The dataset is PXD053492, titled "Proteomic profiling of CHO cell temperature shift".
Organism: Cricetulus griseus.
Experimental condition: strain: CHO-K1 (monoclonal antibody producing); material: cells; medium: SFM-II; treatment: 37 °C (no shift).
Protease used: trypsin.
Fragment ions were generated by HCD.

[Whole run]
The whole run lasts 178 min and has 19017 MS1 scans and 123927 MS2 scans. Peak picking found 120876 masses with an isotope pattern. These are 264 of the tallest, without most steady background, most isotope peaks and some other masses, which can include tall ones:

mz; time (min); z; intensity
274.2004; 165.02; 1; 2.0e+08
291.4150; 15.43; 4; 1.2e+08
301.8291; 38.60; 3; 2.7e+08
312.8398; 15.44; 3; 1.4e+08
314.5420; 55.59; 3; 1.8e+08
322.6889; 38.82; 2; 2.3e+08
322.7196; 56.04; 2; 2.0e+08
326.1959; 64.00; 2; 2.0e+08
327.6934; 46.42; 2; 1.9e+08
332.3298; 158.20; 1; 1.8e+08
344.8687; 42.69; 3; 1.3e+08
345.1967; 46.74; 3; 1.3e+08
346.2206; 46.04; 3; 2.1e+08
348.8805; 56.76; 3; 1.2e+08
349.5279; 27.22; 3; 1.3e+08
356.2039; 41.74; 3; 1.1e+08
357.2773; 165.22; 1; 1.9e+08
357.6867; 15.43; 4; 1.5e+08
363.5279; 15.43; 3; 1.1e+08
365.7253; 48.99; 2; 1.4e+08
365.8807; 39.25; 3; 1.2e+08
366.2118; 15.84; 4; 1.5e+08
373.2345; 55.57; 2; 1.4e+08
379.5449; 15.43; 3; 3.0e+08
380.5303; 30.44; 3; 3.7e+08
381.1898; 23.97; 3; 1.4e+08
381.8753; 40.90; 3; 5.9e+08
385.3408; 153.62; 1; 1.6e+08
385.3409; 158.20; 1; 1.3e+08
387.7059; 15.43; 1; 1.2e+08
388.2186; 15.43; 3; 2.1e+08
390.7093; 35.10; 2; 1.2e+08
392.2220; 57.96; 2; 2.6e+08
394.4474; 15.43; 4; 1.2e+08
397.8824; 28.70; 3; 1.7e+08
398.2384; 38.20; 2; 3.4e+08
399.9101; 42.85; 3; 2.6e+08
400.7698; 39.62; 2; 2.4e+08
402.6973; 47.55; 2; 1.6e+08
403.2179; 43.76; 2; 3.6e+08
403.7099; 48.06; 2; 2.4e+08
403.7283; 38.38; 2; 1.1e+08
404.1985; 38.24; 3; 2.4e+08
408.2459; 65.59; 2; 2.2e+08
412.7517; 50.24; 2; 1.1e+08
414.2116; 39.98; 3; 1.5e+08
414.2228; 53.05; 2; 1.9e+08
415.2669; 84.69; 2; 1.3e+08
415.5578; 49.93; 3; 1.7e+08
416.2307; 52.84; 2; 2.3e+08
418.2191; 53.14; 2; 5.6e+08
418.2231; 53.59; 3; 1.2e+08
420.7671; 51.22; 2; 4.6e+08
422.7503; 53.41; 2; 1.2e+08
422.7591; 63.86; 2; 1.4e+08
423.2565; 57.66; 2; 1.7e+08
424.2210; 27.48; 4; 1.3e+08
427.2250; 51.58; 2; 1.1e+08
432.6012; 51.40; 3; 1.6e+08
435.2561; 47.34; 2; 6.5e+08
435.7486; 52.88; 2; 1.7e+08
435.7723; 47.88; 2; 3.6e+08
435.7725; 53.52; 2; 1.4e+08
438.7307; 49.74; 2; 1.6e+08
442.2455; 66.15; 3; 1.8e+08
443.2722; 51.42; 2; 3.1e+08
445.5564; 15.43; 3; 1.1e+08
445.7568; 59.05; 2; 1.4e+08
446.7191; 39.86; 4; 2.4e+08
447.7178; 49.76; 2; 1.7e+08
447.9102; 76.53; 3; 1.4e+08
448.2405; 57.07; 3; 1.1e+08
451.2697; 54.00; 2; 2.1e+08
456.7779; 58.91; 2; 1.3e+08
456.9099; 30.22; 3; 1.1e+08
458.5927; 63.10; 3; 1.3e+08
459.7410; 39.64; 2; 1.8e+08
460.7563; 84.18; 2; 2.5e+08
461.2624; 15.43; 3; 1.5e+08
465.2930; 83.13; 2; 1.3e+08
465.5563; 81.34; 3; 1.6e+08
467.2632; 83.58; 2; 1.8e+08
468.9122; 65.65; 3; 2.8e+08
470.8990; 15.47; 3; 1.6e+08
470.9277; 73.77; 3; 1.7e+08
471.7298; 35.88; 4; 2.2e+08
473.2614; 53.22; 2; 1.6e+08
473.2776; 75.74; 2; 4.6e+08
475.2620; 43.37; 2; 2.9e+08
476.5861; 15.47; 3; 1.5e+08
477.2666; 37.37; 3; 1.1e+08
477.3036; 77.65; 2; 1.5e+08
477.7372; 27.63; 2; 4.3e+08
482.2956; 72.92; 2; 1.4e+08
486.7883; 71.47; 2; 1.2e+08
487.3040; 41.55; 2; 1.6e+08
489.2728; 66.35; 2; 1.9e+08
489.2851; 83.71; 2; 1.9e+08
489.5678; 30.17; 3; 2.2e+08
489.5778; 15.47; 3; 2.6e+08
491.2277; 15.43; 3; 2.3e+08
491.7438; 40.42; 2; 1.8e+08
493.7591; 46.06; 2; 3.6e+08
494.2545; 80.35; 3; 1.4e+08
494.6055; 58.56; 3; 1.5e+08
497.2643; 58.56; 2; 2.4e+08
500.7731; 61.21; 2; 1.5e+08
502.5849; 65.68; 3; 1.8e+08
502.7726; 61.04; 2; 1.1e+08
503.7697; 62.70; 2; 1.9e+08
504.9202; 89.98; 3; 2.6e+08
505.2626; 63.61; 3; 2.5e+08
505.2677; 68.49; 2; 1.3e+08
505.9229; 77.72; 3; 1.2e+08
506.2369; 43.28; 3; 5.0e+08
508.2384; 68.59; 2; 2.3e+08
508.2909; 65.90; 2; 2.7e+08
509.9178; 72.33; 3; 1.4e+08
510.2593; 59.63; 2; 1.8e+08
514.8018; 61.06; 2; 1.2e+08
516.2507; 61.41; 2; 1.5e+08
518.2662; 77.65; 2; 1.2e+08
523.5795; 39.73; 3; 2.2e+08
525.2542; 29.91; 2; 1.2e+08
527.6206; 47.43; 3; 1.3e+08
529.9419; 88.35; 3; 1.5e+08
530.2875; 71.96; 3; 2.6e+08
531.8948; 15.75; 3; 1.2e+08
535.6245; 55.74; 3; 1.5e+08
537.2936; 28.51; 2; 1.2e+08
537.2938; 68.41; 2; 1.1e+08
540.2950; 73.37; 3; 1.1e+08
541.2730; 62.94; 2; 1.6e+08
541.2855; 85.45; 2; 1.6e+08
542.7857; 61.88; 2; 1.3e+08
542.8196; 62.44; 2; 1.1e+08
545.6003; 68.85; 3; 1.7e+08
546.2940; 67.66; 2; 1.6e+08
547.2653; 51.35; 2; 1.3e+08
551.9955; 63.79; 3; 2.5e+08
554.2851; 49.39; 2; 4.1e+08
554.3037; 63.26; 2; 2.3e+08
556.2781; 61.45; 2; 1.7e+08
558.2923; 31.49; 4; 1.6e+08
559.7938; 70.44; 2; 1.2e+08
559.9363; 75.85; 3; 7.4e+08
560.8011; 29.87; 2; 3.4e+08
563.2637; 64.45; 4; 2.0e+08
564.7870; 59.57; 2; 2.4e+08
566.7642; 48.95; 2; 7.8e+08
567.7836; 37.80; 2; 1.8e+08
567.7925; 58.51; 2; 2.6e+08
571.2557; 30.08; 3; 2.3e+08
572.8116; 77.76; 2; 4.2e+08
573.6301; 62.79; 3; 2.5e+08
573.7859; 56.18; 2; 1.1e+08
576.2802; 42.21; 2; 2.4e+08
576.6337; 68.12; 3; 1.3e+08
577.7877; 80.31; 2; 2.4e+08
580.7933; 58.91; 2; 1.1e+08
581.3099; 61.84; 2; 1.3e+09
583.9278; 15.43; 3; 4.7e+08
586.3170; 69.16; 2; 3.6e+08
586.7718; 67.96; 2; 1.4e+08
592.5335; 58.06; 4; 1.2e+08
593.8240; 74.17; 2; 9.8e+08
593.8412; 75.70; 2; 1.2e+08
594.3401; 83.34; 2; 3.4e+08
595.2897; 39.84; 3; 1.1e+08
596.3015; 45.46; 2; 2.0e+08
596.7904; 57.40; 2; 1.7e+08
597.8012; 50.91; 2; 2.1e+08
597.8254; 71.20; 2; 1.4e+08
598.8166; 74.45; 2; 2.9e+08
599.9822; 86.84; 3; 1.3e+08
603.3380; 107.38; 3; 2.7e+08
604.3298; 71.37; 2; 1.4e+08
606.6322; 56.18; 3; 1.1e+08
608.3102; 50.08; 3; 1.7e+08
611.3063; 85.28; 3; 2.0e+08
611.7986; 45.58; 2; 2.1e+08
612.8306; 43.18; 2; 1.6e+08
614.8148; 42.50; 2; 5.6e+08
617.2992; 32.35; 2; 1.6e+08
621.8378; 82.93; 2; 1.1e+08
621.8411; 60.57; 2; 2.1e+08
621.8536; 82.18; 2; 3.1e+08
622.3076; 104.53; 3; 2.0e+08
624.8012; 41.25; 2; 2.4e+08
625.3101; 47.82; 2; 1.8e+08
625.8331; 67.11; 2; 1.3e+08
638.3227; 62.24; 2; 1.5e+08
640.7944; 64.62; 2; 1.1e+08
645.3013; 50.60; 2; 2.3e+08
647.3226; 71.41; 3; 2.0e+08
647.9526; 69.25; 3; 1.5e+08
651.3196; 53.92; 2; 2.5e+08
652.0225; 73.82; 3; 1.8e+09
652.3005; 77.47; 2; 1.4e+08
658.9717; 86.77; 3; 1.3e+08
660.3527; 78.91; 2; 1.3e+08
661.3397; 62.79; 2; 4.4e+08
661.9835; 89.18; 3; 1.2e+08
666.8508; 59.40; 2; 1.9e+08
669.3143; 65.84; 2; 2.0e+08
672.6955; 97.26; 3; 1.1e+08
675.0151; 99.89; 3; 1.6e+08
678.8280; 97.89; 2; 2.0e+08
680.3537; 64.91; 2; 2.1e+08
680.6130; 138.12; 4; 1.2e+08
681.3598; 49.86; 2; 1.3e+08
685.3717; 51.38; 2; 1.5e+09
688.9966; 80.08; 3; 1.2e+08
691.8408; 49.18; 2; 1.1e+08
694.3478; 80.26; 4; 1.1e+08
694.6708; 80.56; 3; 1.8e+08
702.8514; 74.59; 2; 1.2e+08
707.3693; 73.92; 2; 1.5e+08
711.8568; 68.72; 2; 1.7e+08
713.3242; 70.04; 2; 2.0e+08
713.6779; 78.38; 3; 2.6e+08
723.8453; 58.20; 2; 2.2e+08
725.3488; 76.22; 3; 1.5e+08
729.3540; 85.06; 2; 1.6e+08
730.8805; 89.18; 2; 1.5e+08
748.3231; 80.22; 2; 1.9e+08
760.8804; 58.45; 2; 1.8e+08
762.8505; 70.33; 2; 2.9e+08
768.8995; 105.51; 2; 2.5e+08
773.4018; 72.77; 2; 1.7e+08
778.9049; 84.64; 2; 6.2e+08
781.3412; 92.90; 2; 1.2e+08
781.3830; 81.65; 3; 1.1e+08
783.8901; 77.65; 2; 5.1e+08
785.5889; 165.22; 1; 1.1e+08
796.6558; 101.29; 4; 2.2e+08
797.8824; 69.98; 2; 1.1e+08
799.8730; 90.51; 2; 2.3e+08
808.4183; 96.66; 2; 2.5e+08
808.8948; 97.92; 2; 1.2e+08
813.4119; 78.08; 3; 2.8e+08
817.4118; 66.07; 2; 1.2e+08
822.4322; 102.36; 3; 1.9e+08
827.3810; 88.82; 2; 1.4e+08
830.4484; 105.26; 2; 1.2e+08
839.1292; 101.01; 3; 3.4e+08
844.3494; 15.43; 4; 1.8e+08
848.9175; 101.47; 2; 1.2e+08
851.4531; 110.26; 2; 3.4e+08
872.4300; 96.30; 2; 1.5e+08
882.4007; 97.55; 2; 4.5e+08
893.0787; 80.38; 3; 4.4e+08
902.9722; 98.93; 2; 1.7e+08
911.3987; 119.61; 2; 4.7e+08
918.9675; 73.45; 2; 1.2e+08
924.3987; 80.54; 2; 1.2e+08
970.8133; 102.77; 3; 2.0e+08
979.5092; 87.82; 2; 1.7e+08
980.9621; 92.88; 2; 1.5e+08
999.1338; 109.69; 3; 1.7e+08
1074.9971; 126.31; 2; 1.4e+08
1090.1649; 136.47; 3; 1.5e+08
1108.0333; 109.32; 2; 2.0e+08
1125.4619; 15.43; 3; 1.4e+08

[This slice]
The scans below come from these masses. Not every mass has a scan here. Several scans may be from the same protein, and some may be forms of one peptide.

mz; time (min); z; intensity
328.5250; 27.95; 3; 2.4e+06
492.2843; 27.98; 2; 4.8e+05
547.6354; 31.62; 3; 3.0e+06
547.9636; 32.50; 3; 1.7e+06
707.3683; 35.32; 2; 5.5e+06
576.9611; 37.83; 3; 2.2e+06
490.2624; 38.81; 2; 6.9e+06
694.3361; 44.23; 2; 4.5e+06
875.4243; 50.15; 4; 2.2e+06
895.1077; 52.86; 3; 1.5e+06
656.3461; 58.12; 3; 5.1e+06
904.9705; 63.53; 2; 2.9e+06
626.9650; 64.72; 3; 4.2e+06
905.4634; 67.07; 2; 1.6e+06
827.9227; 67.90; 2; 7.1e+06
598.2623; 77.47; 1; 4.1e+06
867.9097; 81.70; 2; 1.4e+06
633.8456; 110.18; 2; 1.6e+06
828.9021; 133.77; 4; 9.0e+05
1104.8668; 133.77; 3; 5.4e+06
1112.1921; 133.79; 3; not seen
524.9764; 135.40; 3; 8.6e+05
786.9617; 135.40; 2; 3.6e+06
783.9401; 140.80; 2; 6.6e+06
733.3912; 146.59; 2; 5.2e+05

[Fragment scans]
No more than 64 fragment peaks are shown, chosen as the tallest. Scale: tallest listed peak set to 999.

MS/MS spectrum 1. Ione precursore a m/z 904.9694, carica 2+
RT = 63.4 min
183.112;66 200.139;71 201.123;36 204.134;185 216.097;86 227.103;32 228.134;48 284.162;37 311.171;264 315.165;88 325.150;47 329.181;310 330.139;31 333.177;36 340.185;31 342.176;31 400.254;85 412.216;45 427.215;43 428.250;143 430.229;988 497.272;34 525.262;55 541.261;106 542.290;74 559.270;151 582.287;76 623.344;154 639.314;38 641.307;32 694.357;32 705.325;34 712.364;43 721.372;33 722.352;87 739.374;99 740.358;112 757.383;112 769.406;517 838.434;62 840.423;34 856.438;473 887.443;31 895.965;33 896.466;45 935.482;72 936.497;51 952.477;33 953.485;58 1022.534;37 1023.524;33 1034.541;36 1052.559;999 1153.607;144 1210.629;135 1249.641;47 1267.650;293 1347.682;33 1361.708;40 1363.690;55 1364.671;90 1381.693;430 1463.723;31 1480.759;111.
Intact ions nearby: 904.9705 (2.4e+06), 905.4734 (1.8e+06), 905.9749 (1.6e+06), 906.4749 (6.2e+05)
Assignment: LSQVNGGTPVSPIEPEGK
Chance of being right: 99%
Alternatives: none
From: Myb-binding protein 1A isoform X3 (Mybbp1a, A0A9J7GDD4)
Marked peaks:
1052.559: y10
430.229: y4
769.406: y7
856.438: y8
1381.693: y14
329.181: b3
1267.650: y13
311.171: b3-H2O
204.134: y2
559.270: y5
1153.607: y11
428.250: b4
1210.629: y12
757.383: b8
740.358: b8-NH3
1480.759: y15
541.261: y5-H2O
739.374: b8-H2O
1364.671: y14-NH3
315.165: y3-H2O
216.097: internal SQ
400.254: a4
582.287: b6-NH3
542.290: b5
200.139: internal QV-CO
183.112: b2-H2O
838.434: y8-H2O
525.262: b5-NH3
1363.690: y14-H2O
228.134: internal QV
1249.641: y13-H2O
896.466: prec-NH3^2
412.216: y4-H2O
427.215: internal SPIE
1361.708: b14-H2O
639.314: b7-NH3
284.162: internal PVS
1034.541: y10-H2O
333.177: y3
201.123: b2
895.965: prec-H2O^2
227.103: internal EP
1463.723: y15-NH3
342.176: internal QVN
340.185: internal PIE
330.139: internal NGGT

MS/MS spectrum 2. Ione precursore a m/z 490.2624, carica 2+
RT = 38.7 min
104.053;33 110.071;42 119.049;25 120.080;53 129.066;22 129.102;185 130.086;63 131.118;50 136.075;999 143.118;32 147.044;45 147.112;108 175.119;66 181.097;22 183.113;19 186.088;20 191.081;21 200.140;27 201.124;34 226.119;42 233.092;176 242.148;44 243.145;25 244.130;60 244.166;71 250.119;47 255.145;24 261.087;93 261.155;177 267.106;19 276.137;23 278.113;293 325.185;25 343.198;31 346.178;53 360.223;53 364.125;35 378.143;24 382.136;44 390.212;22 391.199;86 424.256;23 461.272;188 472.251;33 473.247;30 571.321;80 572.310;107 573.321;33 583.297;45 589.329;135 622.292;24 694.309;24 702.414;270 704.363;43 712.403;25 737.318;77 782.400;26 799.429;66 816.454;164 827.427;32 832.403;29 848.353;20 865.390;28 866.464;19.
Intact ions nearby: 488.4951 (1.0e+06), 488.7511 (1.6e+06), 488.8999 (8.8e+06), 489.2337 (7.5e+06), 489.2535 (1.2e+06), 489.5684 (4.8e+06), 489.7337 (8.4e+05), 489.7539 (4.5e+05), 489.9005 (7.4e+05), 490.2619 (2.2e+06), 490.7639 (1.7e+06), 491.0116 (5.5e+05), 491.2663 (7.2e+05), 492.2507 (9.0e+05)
Assignment: YNLQTVNK
Chance of being right: 99%
Alternatives: none
From: Myb-binding protein 1A isoform X3 (Mybbp1a, A0A9J7GDD4)
Marked peaks:
136.075: imm Y
278.113: b2
702.414: y6
461.272: y4
129.102: y1-H2O
261.155: y2
816.454: y7
589.329: y5
147.112: y1
261.087: b2-NH3
391.199: b3
571.321: y5-H2O
799.429: y7-NH3
130.086: y1-NH3
244.130: y2-NH3
360.223: y3
250.119: a2
242.148: internal LQ
201.124: internal TV
343.198: y3-NH3
243.145: y2-H2O
183.113: internal TV-H2O

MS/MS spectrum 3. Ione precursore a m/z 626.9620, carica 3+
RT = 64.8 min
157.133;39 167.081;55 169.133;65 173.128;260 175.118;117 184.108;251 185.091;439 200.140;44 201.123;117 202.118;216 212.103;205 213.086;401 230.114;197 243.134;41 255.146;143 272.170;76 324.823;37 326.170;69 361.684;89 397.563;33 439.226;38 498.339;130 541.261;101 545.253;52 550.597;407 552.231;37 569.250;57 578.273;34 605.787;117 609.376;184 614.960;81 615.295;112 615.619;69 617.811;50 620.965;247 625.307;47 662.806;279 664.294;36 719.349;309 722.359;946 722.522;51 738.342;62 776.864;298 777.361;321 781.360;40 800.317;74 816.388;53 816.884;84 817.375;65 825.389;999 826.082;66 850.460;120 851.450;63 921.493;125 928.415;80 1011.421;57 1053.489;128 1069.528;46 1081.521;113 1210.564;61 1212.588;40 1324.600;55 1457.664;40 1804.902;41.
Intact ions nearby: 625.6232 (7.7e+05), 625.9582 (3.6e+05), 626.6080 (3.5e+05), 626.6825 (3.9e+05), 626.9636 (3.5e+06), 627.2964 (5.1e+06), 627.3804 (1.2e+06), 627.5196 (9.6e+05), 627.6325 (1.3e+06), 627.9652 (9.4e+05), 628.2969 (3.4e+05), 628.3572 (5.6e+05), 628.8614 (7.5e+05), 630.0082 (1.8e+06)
Assignment: QTPDLNEC[Carbamidomethyl]AKPWTYR
Chance of being right: 99%
Alternatives: none
From: Myb-binding protein 1A isoform X3 (Mybbp1a, A0A9J7GDD4)
Marked peaks:
825.389: y13^2
722.359: y5
550.597: y13^3
213.086: b2-NH3
777.361: y12^2 iso1
719.349: y11^2
776.864: y12^2
662.806: y10^2
620.965: prec-H2O^3
202.118: a2
212.103: b2-H2O
230.114: b2
921.493: y7
850.460: y6
605.787: y9^2
175.118: y1
1081.521: y8
541.261: y8^2
361.684: y5^2
816.884: y13-H2O^2 iso1
326.170: internal PDL
1210.564: y9
1011.421: b9-H2O
1324.600: y10
816.388: y13-H2O^2
625.307: y4
200.140: internal AK
439.226: y3

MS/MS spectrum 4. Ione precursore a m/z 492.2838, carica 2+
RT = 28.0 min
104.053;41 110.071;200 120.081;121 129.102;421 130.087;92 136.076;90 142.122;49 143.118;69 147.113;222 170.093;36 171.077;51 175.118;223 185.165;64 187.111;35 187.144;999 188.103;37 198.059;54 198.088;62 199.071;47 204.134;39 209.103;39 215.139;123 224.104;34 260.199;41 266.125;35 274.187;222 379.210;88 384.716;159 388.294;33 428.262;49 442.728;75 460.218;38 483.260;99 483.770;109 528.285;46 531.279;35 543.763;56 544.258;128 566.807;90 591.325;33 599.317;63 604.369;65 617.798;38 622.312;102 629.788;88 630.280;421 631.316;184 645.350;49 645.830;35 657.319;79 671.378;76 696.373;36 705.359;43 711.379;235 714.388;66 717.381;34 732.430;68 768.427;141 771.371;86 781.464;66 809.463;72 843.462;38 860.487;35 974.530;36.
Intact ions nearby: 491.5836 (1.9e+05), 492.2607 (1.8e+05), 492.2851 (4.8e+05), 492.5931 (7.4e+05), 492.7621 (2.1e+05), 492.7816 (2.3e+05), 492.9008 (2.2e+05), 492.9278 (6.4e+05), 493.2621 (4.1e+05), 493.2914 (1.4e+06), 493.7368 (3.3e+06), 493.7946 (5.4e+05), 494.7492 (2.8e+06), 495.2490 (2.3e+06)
Assignment: KSPQSALPR
Chance of being right: 90%
Alternatives: none
From: Myb-binding protein 1A isoform X3 (Mybbp1a, A0A9J7GDD4)
Marked peaks:
175.118: y1
384.716: y7^2
768.427: y7
483.770: prec-NH3^2
671.378: y6
809.463: b8
599.317: b6
528.285: b5
Another precursor seems to contribute: TIESANQQTDKLK/3 at m/z 492.59, with y1 147.113, b2 215.139, y3 388.294, y5 604.369, y7 860.487, y8 974.530

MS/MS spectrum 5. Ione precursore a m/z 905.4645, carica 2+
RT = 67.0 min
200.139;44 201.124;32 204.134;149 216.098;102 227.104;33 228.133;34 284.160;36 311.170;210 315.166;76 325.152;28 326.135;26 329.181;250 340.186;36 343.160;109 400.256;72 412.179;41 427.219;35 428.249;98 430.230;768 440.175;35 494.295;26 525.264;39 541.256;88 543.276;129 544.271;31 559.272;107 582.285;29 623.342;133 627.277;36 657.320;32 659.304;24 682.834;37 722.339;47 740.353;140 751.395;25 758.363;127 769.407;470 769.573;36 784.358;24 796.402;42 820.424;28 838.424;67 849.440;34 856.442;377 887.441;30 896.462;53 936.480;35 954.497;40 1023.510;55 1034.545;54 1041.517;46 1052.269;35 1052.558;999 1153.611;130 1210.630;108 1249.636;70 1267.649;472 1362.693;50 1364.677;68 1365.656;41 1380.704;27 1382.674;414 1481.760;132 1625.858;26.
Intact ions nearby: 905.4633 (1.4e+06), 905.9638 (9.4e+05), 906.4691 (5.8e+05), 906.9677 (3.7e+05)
Compared with scan 1, the neutral mass is about 0.99 Da heavier. Shared peaks include that scan's y4, y5, y7, y8, y10, y11, y12 and y13. Shifted by that mass: that scan's b5 to 543.276, b8 to 758.363, y14 to 1382.674, y15 to 1481.760.
Assignment: LSQVN[Deamidated]GGTPVSPIEPEGK
Chance of being right: 99%
Alternatives: none
From: Myb-binding protein 1A isoform X3 (Mybbp1a, A0A9J7GDD4)
Marked peaks:
1052.558: y10
430.230: y4
1267.649: y13
769.407: y7
1382.674: y14
856.442: y8
329.181: b3
311.170: b3-H2O
204.134: y2
740.353: b8-H2O
623.342: internal PVSPIE
1481.760: y15
1153.611: y11
543.276: b5
758.363: b8
343.160: internal QVN[Deamidated]
1210.630: y12
559.272: y5
216.098: internal SQ
428.249: b4
541.256: y5-H2O
315.166: y3-H2O
400.256: a4
1249.636: y13-H2O
1364.677: y14-H2O
838.424: y8-H2O
1023.510: b11-H2O
1034.545: y10-H2O
896.462: prec-H2O^2
1362.693: b14-H2O
1041.517: b11
200.139: internal QV-CO
796.402: y16-H2O^2
1365.656: y14-NH3
954.497: b10
525.264: b5-H2O
682.834: y14-H2O^2
284.160: internal PVS
340.186: internal PIE
936.480: b10-H2O
427.219: internal SPIE
228.133: internal QV
227.104: internal EP
657.320: b7
201.124: b2
582.285: b6-H2O
1380.704: b14
494.295: internal PVSPI
751.395: y7-H2O

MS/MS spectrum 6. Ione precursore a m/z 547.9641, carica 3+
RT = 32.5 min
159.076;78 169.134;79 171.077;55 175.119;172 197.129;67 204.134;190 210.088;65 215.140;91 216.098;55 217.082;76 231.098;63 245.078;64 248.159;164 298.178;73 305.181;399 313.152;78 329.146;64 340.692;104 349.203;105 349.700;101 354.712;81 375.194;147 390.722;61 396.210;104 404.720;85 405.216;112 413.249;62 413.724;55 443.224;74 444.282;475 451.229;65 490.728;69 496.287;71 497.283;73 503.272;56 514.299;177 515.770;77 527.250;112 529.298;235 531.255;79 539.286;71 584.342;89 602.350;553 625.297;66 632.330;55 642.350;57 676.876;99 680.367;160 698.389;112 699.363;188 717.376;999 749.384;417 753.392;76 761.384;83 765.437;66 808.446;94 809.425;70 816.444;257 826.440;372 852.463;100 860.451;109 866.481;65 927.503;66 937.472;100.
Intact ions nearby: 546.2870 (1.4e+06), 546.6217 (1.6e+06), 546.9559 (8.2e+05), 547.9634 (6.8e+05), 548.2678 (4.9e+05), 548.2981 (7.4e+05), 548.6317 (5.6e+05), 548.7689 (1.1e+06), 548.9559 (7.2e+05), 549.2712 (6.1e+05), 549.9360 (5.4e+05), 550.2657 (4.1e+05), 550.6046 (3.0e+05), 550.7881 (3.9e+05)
Assignment: VKANTPSQVN[Deamidated]GTPVTK
Chance of being right: 99%
Alternatives: none
From: Myb-binding protein 1A isoform X3 (Mybbp1a, A0A9J7GDD4)
Marked peaks:
717.376: y7
602.350: y6
444.282: y4
826.440: b8
816.444: y8
699.363: y7-H2O
514.299: b5
248.159: y2
680.367: b7-H2O
698.389: b7
340.692: b7-H2O^2
584.342: y6-H2O
404.720: b8-H2O^2
169.134: internal PV-CO
313.152: internal NTP
159.076: internal GT
298.178: internal TPV
496.287: b5-H2O
197.129: internal PV
413.249: b4
413.724: b8^2
216.098: internal NT

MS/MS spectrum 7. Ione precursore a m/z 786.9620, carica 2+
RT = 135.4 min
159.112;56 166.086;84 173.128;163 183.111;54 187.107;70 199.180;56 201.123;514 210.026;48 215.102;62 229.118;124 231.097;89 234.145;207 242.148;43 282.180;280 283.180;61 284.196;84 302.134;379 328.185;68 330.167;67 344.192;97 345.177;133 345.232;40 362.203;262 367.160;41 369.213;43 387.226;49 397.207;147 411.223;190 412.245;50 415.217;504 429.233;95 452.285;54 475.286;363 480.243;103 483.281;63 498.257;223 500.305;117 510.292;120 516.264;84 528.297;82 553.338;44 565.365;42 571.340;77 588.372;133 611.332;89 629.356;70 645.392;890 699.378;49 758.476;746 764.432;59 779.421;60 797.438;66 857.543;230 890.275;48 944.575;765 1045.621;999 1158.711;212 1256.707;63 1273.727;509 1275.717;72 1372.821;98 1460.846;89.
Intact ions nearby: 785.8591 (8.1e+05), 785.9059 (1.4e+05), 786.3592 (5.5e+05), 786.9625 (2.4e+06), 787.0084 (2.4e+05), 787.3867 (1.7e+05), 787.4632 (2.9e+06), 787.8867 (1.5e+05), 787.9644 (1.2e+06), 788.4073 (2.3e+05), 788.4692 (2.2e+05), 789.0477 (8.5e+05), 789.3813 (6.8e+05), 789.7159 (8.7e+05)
Assignment: LSVDLTSVLGLLQSK
Chance of being right: 99%
Alternatives: none
From: Myb-binding protein 1A isoform X3 (Mybbp1a, A0A9J7GDD4)
Marked peaks:
1045.621: y10
645.392: y6
944.575: y9
758.476: y7
201.123: b2
1273.727: y12
415.217: b4
302.134: internal SVD
475.286: y4
282.180: b3-H2O
362.203: y3
857.543: y8
1158.711: y11
234.145: y2
173.128: a2
397.207: b4-H2O
588.372: y5
345.177: y3-NH3
229.118: internal DL
510.292: b5-H2O
500.305: a5
344.192: y3-H2O
429.233: internal VDLT
611.332: b6-H2O
284.196: internal LGL
528.297: b5
571.340: y5-NH3
629.356: b6
187.107: internal SV
328.185: internal VDL
330.167: internal DLT
797.438: b8-H2O
1256.707: y12-NH3
215.102: internal VD
159.112: internal SV-CO
183.111: b2-H2O
387.226: a4
242.148: internal LQ

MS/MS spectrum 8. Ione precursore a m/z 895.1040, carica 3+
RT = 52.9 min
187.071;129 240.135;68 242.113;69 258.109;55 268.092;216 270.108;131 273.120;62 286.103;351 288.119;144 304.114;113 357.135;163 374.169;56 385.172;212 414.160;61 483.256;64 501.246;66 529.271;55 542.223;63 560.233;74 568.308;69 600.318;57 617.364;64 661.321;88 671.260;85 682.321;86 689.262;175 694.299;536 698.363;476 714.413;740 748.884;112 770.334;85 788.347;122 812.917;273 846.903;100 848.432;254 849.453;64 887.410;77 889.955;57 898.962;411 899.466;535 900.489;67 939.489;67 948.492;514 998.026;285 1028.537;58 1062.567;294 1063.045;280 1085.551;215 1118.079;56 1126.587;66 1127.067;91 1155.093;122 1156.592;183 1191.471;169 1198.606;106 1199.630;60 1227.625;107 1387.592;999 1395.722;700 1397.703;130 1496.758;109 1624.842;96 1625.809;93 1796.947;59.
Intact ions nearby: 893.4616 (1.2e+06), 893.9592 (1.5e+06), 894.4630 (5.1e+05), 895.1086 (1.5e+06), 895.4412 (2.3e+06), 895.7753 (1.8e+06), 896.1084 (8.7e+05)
Assignment: DATSGQEVVTAGATPAAAGEGQPPSTGKK
Chance of being right: 99%
Alternatives: none
From: Myb-binding protein 1A isoform X3 (Mybbp1a, A0A9J7GDD4)
Marked peaks:
714.413: y7
1395.722: y15
899.466: y20^2 iso1
948.492: y21^2
698.363: y15^2
898.962: y20^2
1062.567: y23^2
998.026: y22^2
812.917: y18^2
848.432: y19^2
1085.551: y11
1156.592: y12
689.262: b7
357.135: b4-H2O
288.119: b3
270.108: b3-H2O
187.071: b2
1155.093: y25^2
788.347: b8
748.884: y16^2
1496.758: y16
1227.625: y13
1198.606: y26^2
1624.842: y18
770.334: b8-H2O
671.260: b7-H2O
887.410: b9
560.233: b6
568.308: internal PPSTGK
240.135: internal PAA
939.489: y21-H2O^2
1126.587: y24^2
617.364: y6
542.223: b6-H2O
273.120: internal SGQ
414.160: b5-H2O
1796.947: y20
1028.537: y10
889.955: y20-H2O^2
374.169: internal TSGQ
1118.079: y24-NH3^2
258.109: internal QE

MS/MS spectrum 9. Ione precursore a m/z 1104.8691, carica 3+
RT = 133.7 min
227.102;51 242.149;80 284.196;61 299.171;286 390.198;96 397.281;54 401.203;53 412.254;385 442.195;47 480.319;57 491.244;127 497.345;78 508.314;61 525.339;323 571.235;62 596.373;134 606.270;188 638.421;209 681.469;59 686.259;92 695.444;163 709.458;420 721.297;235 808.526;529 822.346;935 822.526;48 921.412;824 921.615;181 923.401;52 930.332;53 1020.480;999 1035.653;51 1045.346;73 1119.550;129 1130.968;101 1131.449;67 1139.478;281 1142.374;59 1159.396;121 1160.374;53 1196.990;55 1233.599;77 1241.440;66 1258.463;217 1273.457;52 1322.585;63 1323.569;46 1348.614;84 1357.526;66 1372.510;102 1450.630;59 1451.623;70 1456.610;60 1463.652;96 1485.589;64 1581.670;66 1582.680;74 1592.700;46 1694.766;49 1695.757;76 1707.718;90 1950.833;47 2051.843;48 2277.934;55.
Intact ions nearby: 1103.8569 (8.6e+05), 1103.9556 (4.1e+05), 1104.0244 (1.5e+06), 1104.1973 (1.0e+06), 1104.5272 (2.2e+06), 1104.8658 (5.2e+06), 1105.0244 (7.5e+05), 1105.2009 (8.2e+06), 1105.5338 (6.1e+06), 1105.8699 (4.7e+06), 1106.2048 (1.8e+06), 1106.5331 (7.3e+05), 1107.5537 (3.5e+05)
Assignment: GLQLILAVLNPETNEDEDDNVVVTDDTNEK
Chance of being right: 99%
Alternatives: none
From: Myb-binding protein 1A isoform X3 (Mybbp1a, A0A9J7GDD4)
Marked peaks:
1020.480: y9
822.346: y7
921.412: y8
808.526: b8
709.458: b7
412.254: b4
525.339: b5
299.171: b3
1139.478: y20^2
721.297: y6
638.421: b6
606.270: y5
921.615: b9
1119.550: y10
491.244: y4
1130.968: y20-NH3^2
390.198: y3
1463.652: y13
686.259: internal PETNED
1707.718: y15
1348.614: y12
242.149: internal LQ
497.345: a5
1233.599: y11
571.235: internal PETNE
284.196: internal LAV
508.314: b5-NH3
681.469: a7
2277.934: y20
397.281: internal ILAV
1035.653: b10
227.102: internal PE
2051.843: y18
442.195: internal NPET
1592.700: y14

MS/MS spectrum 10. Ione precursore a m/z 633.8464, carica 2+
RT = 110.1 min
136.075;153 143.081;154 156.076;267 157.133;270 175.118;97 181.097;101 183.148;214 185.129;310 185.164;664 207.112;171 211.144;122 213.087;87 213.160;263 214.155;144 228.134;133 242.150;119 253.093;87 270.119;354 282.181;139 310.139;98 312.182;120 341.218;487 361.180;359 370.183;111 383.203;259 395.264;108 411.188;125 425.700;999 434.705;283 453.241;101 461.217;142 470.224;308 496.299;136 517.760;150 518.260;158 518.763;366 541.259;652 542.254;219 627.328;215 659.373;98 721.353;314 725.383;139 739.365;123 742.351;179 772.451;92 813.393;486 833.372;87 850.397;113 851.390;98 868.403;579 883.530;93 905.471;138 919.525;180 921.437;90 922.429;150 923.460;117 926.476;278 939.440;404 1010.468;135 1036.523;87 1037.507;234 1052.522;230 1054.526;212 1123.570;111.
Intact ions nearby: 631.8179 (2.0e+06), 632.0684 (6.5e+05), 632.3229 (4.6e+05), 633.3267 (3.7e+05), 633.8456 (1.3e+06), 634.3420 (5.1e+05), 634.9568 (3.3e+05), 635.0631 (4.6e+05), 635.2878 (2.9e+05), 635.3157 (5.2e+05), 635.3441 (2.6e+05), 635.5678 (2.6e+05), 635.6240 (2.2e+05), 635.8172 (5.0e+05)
Assignment: LVQLADMLLNH
Chance of being right: 99%
Alternatives: none
From: Myb-binding protein 1A isoform X3 (Mybbp1a, A0A9J7GDD4)
Marked peaks:
185.164: a2
341.218: b3
813.393: y7
518.763: y9-H2O^2
270.119: y2
926.476: y8
156.076: y1
213.160: b2
383.203: y3
1037.507: y9-NH3
627.328: y5
1054.526: y9
742.351: y6
253.093: y2-NH3
1036.523: y9-H2O

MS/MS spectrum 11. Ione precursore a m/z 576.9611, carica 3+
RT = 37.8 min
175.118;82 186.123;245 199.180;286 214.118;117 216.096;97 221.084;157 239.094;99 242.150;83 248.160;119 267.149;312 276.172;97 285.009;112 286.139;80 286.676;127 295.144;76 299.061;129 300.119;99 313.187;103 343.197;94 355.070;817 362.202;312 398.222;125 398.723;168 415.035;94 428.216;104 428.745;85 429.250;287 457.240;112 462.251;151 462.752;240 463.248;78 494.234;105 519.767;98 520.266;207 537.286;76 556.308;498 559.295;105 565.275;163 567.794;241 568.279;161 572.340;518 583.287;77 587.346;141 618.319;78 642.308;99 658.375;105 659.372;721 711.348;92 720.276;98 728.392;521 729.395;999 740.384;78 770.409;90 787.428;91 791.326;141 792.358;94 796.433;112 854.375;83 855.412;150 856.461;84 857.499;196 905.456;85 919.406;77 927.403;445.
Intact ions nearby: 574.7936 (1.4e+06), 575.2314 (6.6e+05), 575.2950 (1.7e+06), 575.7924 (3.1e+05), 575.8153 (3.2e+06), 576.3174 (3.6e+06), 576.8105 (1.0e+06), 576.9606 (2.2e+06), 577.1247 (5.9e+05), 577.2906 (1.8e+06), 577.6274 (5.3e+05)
Assignment: NVKDVPSDSQSPISQK
Chance of being right: 99%
Alternatives: none
From: Myb-binding protein 1A isoform X3 (Mybbp1a, A0A9J7GDD4)
Marked peaks:
659.372: y6
572.340: y5
556.308: b5
362.202: y3
186.123: a2
855.412: b8
286.676: y5^2
214.118: b2
457.240: b4
428.216: b8^2
300.119: internal PSD
343.197: internal VKD
787.428: y7
770.409: y7-NH3

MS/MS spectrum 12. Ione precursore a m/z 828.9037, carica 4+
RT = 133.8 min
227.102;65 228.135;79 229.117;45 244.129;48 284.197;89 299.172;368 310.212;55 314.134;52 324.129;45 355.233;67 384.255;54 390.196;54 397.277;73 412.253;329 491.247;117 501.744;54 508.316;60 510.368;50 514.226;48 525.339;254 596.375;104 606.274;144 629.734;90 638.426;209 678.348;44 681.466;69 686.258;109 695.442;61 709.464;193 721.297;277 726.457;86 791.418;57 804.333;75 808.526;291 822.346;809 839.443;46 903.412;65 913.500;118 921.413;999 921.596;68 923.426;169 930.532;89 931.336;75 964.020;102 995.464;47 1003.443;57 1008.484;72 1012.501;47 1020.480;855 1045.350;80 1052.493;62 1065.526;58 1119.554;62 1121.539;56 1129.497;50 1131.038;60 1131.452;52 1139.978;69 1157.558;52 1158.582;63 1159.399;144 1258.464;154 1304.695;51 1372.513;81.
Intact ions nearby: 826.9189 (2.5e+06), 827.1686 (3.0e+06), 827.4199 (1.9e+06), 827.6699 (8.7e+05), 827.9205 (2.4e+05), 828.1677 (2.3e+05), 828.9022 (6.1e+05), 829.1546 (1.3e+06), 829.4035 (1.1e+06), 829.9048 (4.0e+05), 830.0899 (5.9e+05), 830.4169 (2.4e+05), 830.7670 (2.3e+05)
The same neutral mass as scan 9, at another charge and at about the same time. Shared peaks include scan 9's y3, y4, y5, y6, y7, y8, y9 and y10.
Assignment: GLQLILAVLNPETNEDEDDNVVVTDDTNEK
Chance of being right: 99%
Alternatives: none
From: Myb-binding protein 1A isoform X3 (Mybbp1a, A0A9J7GDD4)
Marked peaks:
921.413: y8
1020.480: y9
822.346: y7
299.172: b3
412.253: b4
808.526: b8
721.297: y6
525.339: b5
638.426: b6
709.464: b7
606.274: y5
491.247: y4
686.258: internal PETNED
284.197: internal LAV
228.135: internal LN
804.333: y7-H2O
397.277: internal ILAV
681.466: a7
921.596: b9
355.233: internal LQL
903.412: y8-H2O
227.102: internal PE
1119.554: y10
508.316: b5-NH3
1003.443: y9-NH3
501.744: y9-H2O^2
390.196: y3

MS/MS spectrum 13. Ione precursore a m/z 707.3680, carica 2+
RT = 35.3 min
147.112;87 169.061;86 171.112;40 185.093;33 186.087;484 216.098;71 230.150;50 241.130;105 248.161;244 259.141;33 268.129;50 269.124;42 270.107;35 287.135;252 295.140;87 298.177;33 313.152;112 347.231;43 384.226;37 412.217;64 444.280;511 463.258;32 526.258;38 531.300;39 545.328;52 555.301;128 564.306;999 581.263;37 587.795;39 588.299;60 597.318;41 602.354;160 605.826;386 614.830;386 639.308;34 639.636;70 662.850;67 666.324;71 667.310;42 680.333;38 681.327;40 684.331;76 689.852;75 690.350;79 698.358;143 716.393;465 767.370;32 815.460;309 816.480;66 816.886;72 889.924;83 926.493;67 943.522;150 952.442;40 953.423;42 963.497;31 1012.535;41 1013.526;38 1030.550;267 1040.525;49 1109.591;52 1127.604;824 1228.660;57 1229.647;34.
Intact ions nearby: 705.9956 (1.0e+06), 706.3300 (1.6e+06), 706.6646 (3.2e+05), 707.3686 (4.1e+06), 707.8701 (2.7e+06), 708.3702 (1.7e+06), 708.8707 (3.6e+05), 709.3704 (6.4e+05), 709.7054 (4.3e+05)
Against scan 6, the neutral mass is about 228.15 Da lighter. Shared peaks include scan 6's y2, y4 and y6.
Assignment: ANTPSQVNGTPVTK
Chance of being right: 99%
Alternatives: none
From: Myb-binding protein 1A isoform X3 (Mybbp1a, A0A9J7GDD4)
Marked peaks:
564.306: y11^2
1127.604: y11
444.280: y4
186.087: b2
716.393: y7
605.826: y12-H2O^2
614.830: y12^2
815.460: y8
1030.550: y10
287.135: b3
248.161: y2
602.354: y6
943.522: y9
555.301: y11-H2O^2
313.152: internal NTP
147.112: y1
295.140: internal NTP-H2O
169.061: b2-NH3
216.098: internal NT
926.493: y9-NH3
662.850: y13-H2O^2
412.217: internal PSQV
1228.660: y12
545.328: y5
1109.591: y11-H2O
230.150: y2-H2O
347.231: y3
953.423: b10-NH3
269.124: b3-H2O
1012.535: y10-H2O
952.442: b10-H2O
681.327: b7-NH3
1013.526: y10-NH3
680.333: b7-H2O
526.258: internal PSQVN
581.263: b6-H2O
270.107: b3-NH3
259.141: a3
185.093: internal PS
298.177: internal TPV
463.258: y9-H2O^2

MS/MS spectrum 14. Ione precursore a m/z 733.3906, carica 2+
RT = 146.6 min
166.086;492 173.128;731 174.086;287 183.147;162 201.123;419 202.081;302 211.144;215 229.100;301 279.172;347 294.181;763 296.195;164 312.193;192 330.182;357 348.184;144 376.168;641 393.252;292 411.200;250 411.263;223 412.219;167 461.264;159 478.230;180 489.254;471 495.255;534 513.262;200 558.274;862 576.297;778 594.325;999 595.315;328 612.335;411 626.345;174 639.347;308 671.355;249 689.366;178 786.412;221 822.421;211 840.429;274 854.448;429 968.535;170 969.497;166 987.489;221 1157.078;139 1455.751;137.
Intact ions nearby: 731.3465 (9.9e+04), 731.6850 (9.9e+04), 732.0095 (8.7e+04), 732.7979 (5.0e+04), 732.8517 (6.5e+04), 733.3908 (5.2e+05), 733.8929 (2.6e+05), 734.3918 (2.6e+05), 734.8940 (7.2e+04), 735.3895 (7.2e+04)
Assignment: NSPLTVPMFLSLF
Chance of being right: 99%
Alternatives: none
From: Myb-binding protein 1A isoform X3 (Mybbp1a, A0A9J7GDD4)
Marked peaks:
594.325: b6-H2O
294.181: internal PLT-H2O
376.168: internal PMF
495.255: b5-H2O
166.086: y1
489.254: internal PMFL
854.448: y7
612.335: b6
279.172: y2
595.315: b6-NH3
202.081: b2
174.086: a2
840.429: b8
411.263: internal PLTV
987.489: b9
822.421: b8-H2O
513.262: b5
312.193: internal PLT
689.366: internal PMFLSL
626.345: y5
412.219: b4
969.497: b9-H2O

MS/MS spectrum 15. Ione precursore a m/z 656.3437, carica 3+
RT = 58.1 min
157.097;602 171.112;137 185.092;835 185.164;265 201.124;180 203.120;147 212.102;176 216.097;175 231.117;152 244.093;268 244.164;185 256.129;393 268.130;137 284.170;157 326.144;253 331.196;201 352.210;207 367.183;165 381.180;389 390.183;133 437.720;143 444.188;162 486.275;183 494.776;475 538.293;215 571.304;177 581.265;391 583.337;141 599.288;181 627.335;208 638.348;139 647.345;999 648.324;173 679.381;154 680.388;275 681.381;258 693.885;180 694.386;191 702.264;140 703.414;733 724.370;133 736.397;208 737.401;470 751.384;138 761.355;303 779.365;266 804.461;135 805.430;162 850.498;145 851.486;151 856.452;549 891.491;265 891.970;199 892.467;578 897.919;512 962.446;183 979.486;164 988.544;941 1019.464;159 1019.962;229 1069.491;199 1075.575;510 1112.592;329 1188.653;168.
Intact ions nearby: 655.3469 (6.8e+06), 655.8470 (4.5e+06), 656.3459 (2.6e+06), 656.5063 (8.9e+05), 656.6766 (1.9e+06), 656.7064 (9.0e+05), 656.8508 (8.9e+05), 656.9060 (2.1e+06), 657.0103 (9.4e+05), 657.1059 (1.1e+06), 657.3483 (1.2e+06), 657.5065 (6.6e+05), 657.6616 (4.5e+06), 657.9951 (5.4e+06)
Assignment: SPAPNNPTLSPSTPFKSPK
Chance of being right: 99%
Alternatives: none
From: Myb-binding protein 1A isoform X3 (Mybbp1a, A0A9J7GDD4)
Marked peaks:
988.544: y9
185.092: b2
703.414: y6
157.097: a2
856.452: y16^2
1075.575: y10
494.776: y9^2
256.129: b3
581.265: b6
761.355: b8-H2O
779.365: b8
891.491: y8
326.144: internal PNN
538.293: y10^2
627.335: y18^3
352.210: y6^2
331.196: y3
891.970: y17^2
694.386: y13^2 iso1
244.164: y2
962.446: b10-NH3
201.124: internal LS
693.885: y13^2
571.304: y16^3
212.102: internal PN
1188.653: y11
979.486: b10
804.461: y7

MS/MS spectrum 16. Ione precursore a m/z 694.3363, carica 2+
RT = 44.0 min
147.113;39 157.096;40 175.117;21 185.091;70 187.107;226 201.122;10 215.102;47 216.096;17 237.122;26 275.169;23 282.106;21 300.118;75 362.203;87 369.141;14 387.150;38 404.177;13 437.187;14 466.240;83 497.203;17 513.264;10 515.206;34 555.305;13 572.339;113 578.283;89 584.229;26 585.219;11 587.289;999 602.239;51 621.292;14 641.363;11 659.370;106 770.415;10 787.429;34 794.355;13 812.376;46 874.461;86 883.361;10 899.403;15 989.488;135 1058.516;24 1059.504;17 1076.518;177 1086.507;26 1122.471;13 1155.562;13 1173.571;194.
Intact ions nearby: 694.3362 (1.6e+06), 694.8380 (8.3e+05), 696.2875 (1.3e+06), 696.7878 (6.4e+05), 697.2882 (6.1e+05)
Relative to scan 11, this peptide measures about 341.20 Da lighter. The peaks in common include that scan's y3, y5, y6 and y7. Shifted by that mass: scan 11's b5 to 215.102 (b2 here).
Assignment: DVPSDSQSPISQK
Chance of being right: 99%
Alternatives: none
From: Myb-binding protein 1A isoform X3 (Mybbp1a, A0A9J7GDD4)
Marked peaks:
587.289: y11^2
187.107: a2
1173.571: y11
1076.518: y10
989.488: y9
572.339: y5
659.370: y6
578.283: y11-H2O^2
362.203: y3
874.461: y8
300.118: internal PSD
185.091: internal PS
602.239: internal PSDSQS
215.102: b2
157.096: internal PS-CO
147.113: y1
387.150: internal PSDS
515.206: internal PSDSQ
787.429: y7
1058.516: y10-H2O
275.169: y2
282.106: internal PSD-H2O
216.096: internal SQ
1155.562: y11-H2O
641.363: y6-H2O
201.122: internal IS

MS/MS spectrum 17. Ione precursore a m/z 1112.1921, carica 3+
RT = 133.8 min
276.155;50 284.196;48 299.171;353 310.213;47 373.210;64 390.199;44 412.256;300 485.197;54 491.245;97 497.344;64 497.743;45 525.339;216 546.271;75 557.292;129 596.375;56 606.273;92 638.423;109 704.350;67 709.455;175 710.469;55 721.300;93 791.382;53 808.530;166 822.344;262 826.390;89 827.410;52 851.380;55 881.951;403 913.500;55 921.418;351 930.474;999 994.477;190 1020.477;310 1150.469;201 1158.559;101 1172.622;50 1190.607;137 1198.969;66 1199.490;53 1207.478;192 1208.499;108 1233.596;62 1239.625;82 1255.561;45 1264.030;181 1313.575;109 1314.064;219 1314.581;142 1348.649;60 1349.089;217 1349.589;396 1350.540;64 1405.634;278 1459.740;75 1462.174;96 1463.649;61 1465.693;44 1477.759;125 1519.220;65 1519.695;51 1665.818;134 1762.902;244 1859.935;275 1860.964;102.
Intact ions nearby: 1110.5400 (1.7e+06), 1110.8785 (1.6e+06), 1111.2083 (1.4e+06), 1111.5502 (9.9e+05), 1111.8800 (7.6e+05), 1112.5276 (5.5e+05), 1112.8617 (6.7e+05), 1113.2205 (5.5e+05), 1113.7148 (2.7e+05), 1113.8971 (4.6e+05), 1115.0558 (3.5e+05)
Relative to scan 12, this peptide measures about 21.97 Da heavier. Shared peaks include that scan's b8, y3, y4, y5, y6, y7, y8 and y9.
Assignment: GLQLILAVLNPETNEDEDDNVVVTDDTNEK, carrying a sodium ion in place of a proton (+21.982 Da) at an undetermined site
Chance of being right: 90%
Alternatives: none
From: Myb-binding protein 1A isoform X3 (Mybbp1a, A0A9J7GDD4)
Marked peaks:
1349.589: y24^2 iso1
299.171: b3
921.418: y8
1020.477: y9
412.256: b4
1405.634: y25^2
822.344: y7
1349.089: y24^2
525.339: b5
1150.469: y20^2
1207.478: y21^2
1264.030: y22^2
709.455: b7
808.530: b8
638.423: b6
1313.575: y23^2
491.245: y4
1462.174: y26^2
721.300: y6
606.273: y5
1198.969: y21-NH3^2
497.344: a5
1233.596: y11
1463.649: y13
276.155: y2
284.196: internal LAV
390.199: y3

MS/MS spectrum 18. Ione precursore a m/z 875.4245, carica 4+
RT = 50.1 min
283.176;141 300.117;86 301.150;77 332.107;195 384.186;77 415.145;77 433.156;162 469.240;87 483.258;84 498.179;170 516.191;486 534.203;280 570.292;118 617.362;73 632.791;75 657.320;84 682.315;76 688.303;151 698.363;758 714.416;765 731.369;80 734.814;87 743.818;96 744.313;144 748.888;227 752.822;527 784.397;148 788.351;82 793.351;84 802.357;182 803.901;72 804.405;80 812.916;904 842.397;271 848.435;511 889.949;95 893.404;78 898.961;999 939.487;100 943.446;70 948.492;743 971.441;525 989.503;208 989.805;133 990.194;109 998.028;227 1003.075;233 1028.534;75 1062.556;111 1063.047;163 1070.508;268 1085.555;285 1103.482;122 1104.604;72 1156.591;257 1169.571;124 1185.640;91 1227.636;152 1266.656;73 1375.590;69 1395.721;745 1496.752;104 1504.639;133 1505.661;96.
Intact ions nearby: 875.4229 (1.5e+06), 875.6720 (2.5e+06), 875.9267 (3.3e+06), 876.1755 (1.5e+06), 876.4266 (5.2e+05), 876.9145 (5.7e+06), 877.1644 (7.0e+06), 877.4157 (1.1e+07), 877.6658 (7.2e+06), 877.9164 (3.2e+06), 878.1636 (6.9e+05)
Against scan 8, this peptide measures about 815.38 Da heavier. Recurring here: that scan's y16, y16^2, y18^2, y19^2, y20^2, y21^2, y22^2 and y23^2. Shifted by that mass: scan 8's b3 to 1103.482 (b11 here), b6 to 1375.590 (b14 here), b7 to 1504.639 (b15 here).
Assignment: SEDTTPGKDATSGQEVVTAGATPAAAGEGQPPSTGKK
Chance of being right: 99%
Alternatives: none
From: Myb-binding protein 1A isoform X3 (Mybbp1a, A0A9J7GDD4)
Marked peaks:
898.961: y20^2
812.916: y18^2
714.416: y7
698.363: y15^2
1395.721: y15
948.492: y21^2
752.822: b15^2
848.435: y19^2
516.191: b5-H2O
1085.555: y11
534.203: b5
1156.591: y12
748.888: y16^2
998.028: y22^2
989.503: y22-NH3^2
332.107: b3
802.357: b16^2
433.156: b4
1227.636: y13
688.303: b14^2
784.397: y17^2
744.313: b15-NH3^2
283.176: internal PGK
1504.639: b15
1103.482: b11
570.292: y12-NH3^2
1062.556: y23^2
1496.752: y16
939.487: y21-H2O^2
743.818: b15-H2O^2
889.949: y20-H2O^2
469.240: internal PGKDA
793.351: b16-H2O^2
804.405: y18-NH3^2
893.404: b18-H2O^2
415.145: b4-H2O
301.150: internal GKD
1028.534: y10
617.362: y6
1375.590: b14

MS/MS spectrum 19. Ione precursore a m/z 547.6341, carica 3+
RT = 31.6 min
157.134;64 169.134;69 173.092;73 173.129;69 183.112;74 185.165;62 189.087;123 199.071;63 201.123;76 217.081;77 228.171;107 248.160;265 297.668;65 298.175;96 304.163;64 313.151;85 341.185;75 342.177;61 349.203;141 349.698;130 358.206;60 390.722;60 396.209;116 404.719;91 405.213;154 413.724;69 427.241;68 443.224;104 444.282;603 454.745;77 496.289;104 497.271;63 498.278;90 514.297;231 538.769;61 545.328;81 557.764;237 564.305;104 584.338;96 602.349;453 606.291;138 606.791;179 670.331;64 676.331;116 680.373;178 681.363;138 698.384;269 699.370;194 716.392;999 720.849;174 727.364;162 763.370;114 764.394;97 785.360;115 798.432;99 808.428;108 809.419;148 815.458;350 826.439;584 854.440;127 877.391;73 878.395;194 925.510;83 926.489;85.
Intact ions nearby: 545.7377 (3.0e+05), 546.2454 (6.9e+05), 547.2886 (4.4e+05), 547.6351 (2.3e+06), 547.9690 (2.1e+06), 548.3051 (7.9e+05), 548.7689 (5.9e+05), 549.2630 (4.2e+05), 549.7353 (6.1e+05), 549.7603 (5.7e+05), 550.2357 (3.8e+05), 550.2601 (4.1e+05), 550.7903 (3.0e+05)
Relative to scan 6, this peptide measures about 0.99 Da lighter. Recurring here: that scan's b5, b7, b8, b8^2, y2, y4 and y6. Shifted by that mass: scan 6's y7 to 716.392, y8 to 815.458.
Assignment: VKANTPSQVNGTPVTK
Chance of being right: 99%
Alternatives: none
From: Myb-binding protein 1A isoform X3 (Mybbp1a, A0A9J7GDD4)
Marked peaks:
716.392: y7
444.282: y4
826.439: b8
602.349: y6
815.458: y8
698.384: b7
248.160: y2
514.297: b5
699.370: y7-NH3
680.373: b7-H2O
405.213: b8-NH3^2
809.419: b8-NH3
349.698: b7^2
808.428: b8-H2O
228.171: b2
564.305: y11^2
496.289: b5-H2O
798.432: y8-NH3
584.338: y6-H2O
298.175: internal TPV
404.719: b8-H2O^2
926.489: y9-NH3
313.151: internal NTP
925.510: b9
545.328: y5
454.745: b9-NH3^2
201.123: internal VT
341.185: b7-NH3^2
183.112: internal VT-H2O
413.724: b8^2
173.129: internal VT-CO
297.668: b6-NH3^2
497.271: b5-NH3
342.177: internal QVN

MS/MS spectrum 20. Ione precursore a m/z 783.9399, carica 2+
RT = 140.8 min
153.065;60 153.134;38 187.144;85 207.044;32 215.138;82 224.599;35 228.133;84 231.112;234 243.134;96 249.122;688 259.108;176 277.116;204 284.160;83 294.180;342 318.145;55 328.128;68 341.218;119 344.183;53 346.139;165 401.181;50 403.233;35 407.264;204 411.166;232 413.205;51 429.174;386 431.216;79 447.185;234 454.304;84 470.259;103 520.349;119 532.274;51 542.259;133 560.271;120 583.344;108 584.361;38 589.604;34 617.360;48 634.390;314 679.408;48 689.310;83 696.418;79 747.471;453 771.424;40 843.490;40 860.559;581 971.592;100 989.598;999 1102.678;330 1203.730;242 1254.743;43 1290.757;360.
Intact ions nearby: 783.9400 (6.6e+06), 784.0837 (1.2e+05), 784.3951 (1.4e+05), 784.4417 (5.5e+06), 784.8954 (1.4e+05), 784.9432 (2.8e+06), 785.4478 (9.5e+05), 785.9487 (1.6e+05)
Assignment: EFSTLELLNILFK
Chance of being right: 99%
Alternatives: none
From: Myb-binding protein 1A isoform X3 (Mybbp1a, A0A9J7GDD4)
Marked peaks:
989.598: y8
249.122: a2
860.559: y7
747.471: y6
1290.757: y11
294.180: y2
1102.678: y9
634.390: y5
1203.730: y10
447.185: b4-H2O
277.116: b2
407.264: y3
259.108: b2-H2O
346.139: b3-H2O
560.271: b5-H2O
341.218: internal LLN
520.349: y4
470.259: internal ELLN
971.592: y8-H2O
243.134: internal LE
187.144: internal TL-CO
228.133: internal LN
454.304: internal LLNI
689.310: b6-H2O
215.138: internal TL
344.183: internal TLE
617.360: y5-NH3

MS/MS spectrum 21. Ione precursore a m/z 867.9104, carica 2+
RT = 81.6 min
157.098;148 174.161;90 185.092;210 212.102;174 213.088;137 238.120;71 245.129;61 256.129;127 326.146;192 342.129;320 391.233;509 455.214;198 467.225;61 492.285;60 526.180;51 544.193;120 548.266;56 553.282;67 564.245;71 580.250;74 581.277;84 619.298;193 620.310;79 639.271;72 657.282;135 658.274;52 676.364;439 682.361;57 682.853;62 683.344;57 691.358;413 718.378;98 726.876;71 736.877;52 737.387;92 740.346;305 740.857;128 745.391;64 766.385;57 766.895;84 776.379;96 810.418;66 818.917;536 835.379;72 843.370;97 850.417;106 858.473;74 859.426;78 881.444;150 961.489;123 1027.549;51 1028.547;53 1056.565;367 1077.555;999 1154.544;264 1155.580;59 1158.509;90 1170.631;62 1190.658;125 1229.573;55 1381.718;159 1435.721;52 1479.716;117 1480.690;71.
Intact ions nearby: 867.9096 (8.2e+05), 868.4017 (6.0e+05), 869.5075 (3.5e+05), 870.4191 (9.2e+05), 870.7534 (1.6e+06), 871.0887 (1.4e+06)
Relative to scan 15, this peptide measures about 232.20 Da lighter. Shared peaks include that scan's b2, b3 and b6. Shifted by that mass, divided by the ion's charge: that scan's y10 to 843.370 (y7 here), y16^2 to 740.346 (y13^2 here).
Assignment: SPAPNNPTLS[Phospho]PSTPFK
Chance of being right: 99%
Alternatives: none
From: Myb-binding protein 1A isoform X3 (Mybbp1a, A0A9J7GDD4)
Marked peaks:
818.917: prec-H3PO4^2
391.233: y3
676.364: y6
691.358: y13-H3PO4^2
1056.565: y10-H3PO4
740.346: y13^2
1154.544: y10
185.092: b2
326.146: internal PNN
212.102: internal PN
1381.718: y13-H3PO4
157.098: a2
256.129: b3
961.489: b10-H3PO4
1479.716: y13
843.370: y7
581.277: b6
858.473: y8-H3PO4
726.876: y14-H3PO4^2
238.120: b3-H2O
564.245: b6-NH3
745.391: y7-H3PO4
1170.631: y11-H3PO4
467.225: b5
245.129: internal PF
492.285: y4

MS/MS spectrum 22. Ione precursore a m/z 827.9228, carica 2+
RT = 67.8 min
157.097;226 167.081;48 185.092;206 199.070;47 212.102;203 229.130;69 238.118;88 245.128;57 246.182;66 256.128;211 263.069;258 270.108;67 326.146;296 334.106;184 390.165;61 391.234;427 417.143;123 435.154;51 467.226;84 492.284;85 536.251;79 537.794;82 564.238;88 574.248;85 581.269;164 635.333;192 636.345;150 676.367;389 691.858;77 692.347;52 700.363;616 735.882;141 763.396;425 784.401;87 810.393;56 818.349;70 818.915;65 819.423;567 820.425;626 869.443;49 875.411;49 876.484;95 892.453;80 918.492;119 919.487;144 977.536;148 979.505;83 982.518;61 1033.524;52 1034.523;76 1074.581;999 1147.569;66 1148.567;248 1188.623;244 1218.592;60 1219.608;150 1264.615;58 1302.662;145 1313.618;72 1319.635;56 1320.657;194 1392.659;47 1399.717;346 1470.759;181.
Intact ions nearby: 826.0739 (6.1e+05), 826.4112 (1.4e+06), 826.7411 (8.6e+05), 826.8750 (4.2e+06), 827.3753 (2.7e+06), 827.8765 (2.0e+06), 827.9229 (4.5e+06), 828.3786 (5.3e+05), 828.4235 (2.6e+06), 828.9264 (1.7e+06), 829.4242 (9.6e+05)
Relative to scan 21, the neutral mass is about 79.98 Da lighter. Shared peaks include that scan's b2, b3, b5, b6, y3, y4 and y6. Moved by the same mass, divided by the ion's charge: scan 21's y7 to 763.396, y10 to 1074.581, y13 to 1399.717, y13^2 to 700.363.
Assignment: SPAPNNPTLSPSTPFK
Chance of being right: 99%
Alternatives: none
From: Myb-binding protein 1A isoform X3 (Mybbp1a, A0A9J7GDD4)
Marked peaks:
1074.581: y10
700.363: y13^2
391.234: y3
763.396: y7
676.367: y6
1399.717: y13
326.146: internal PNN
1188.623: y11
157.097: a2
256.128: b3
185.092: b2
212.102: internal PN
1470.759: y14
581.269: b6
977.536: y9
1302.662: y12
735.882: y14^2
876.484: y8
238.118: b3-H2O
564.238: b6-NH3
784.401: y15^2
492.284: y4
467.226: b5
537.794: y10^2
892.453: b9
691.858: y13-NH3^2
818.915: prec-H2O^2
1264.615: b13
245.128: internal PF
167.081: b2-H2O
Another precursor seems to contribute: M[Oxidation]DATANDVPSPYEVK/2 at m/z 826.88, with y2 246.182, b2 263.069, b3 334.106, b4 435.154, y7 819.423, y8 918.492, y9 1033.524, y11 1218.592

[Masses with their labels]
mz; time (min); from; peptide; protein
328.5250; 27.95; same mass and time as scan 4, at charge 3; KSPQSALPR; Mybbp1a
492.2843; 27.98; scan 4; KSPQSALPR; Mybbp1a
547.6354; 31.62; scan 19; VKANTPSQVNGTPVTK; Mybbp1a
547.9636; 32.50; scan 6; VKANTPSQVN[Deamidated]GTPVTK; Mybbp1a
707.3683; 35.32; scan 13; ANTPSQVNGTPVTK; Mybbp1a
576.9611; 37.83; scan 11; NVKDVPSDSQSPISQK; Mybbp1a
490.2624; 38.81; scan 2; YNLQTVNK; Mybbp1a
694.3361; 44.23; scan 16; DVPSDSQSPISQK; Mybbp1a
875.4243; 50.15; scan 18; SEDTTPGKDATSGQEVVTAGATPAAAGEGQPPSTGKK; Mybbp1a
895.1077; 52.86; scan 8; DATSGQEVVTAGATPAAAGEGQPPSTGKK; Mybbp1a
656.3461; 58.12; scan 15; SPAPNNPTLSPSTPFKSPK; Mybbp1a
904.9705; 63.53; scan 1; LSQVNGGTPVSPIEPEGK; Mybbp1a
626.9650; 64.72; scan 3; QTPDLNEC[Carbamidomethyl]AKPWTYR; Mybbp1a
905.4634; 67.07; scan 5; LSQVN[Deamidated]GGTPVSPIEPEGK; Mybbp1a
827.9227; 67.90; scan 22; SPAPNNPTLSPSTPFK; Mybbp1a
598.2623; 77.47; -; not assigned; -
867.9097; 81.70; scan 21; SPAPNNPTLS[Phospho]PSTPFK; Mybbp1a
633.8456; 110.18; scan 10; LVQLADMLLNH; Mybbp1a
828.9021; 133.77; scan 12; GLQLILAVLNPETNEDEDDNVVVTDDTNEK; Mybbp1a
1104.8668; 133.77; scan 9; GLQLILAVLNPETNEDEDDNVVVTDDTNEK; Mybbp1a
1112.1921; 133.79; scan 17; GLQLILAVLNPETNEDEDDNVVVTDDTNEK with a sodium ion in place of a proton (+21.982 Da) (unlocalised); Mybbp1a
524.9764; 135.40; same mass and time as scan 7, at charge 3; LSVDLTSVLGLLQSK; Mybbp1a
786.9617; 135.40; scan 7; LSVDLTSVLGLLQSK; Mybbp1a
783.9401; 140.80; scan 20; EFSTLELLNILFK; Mybbp1a
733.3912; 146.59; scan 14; NSPLTVPMFLSLF; Mybbp1a

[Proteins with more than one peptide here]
- Scans 1, 2, 3, 4, 5, 6, 7, 8, 9, 10, 11, 12, 13, 14, 15, 16, 17, 18, 19, 20, 21 and 22: 17 peptides of Myb-binding protein 1A isoform X3 (Mybbp1a, A0A9J7GDD4). These scans cover residues 117-124, 529-554, 684-713, 990-1002, 1084-1096, 1103-1117, 1159-1174, 1192-1228, 1233-1267, 1275-1292 and 1307-1315 of its 1347 residues.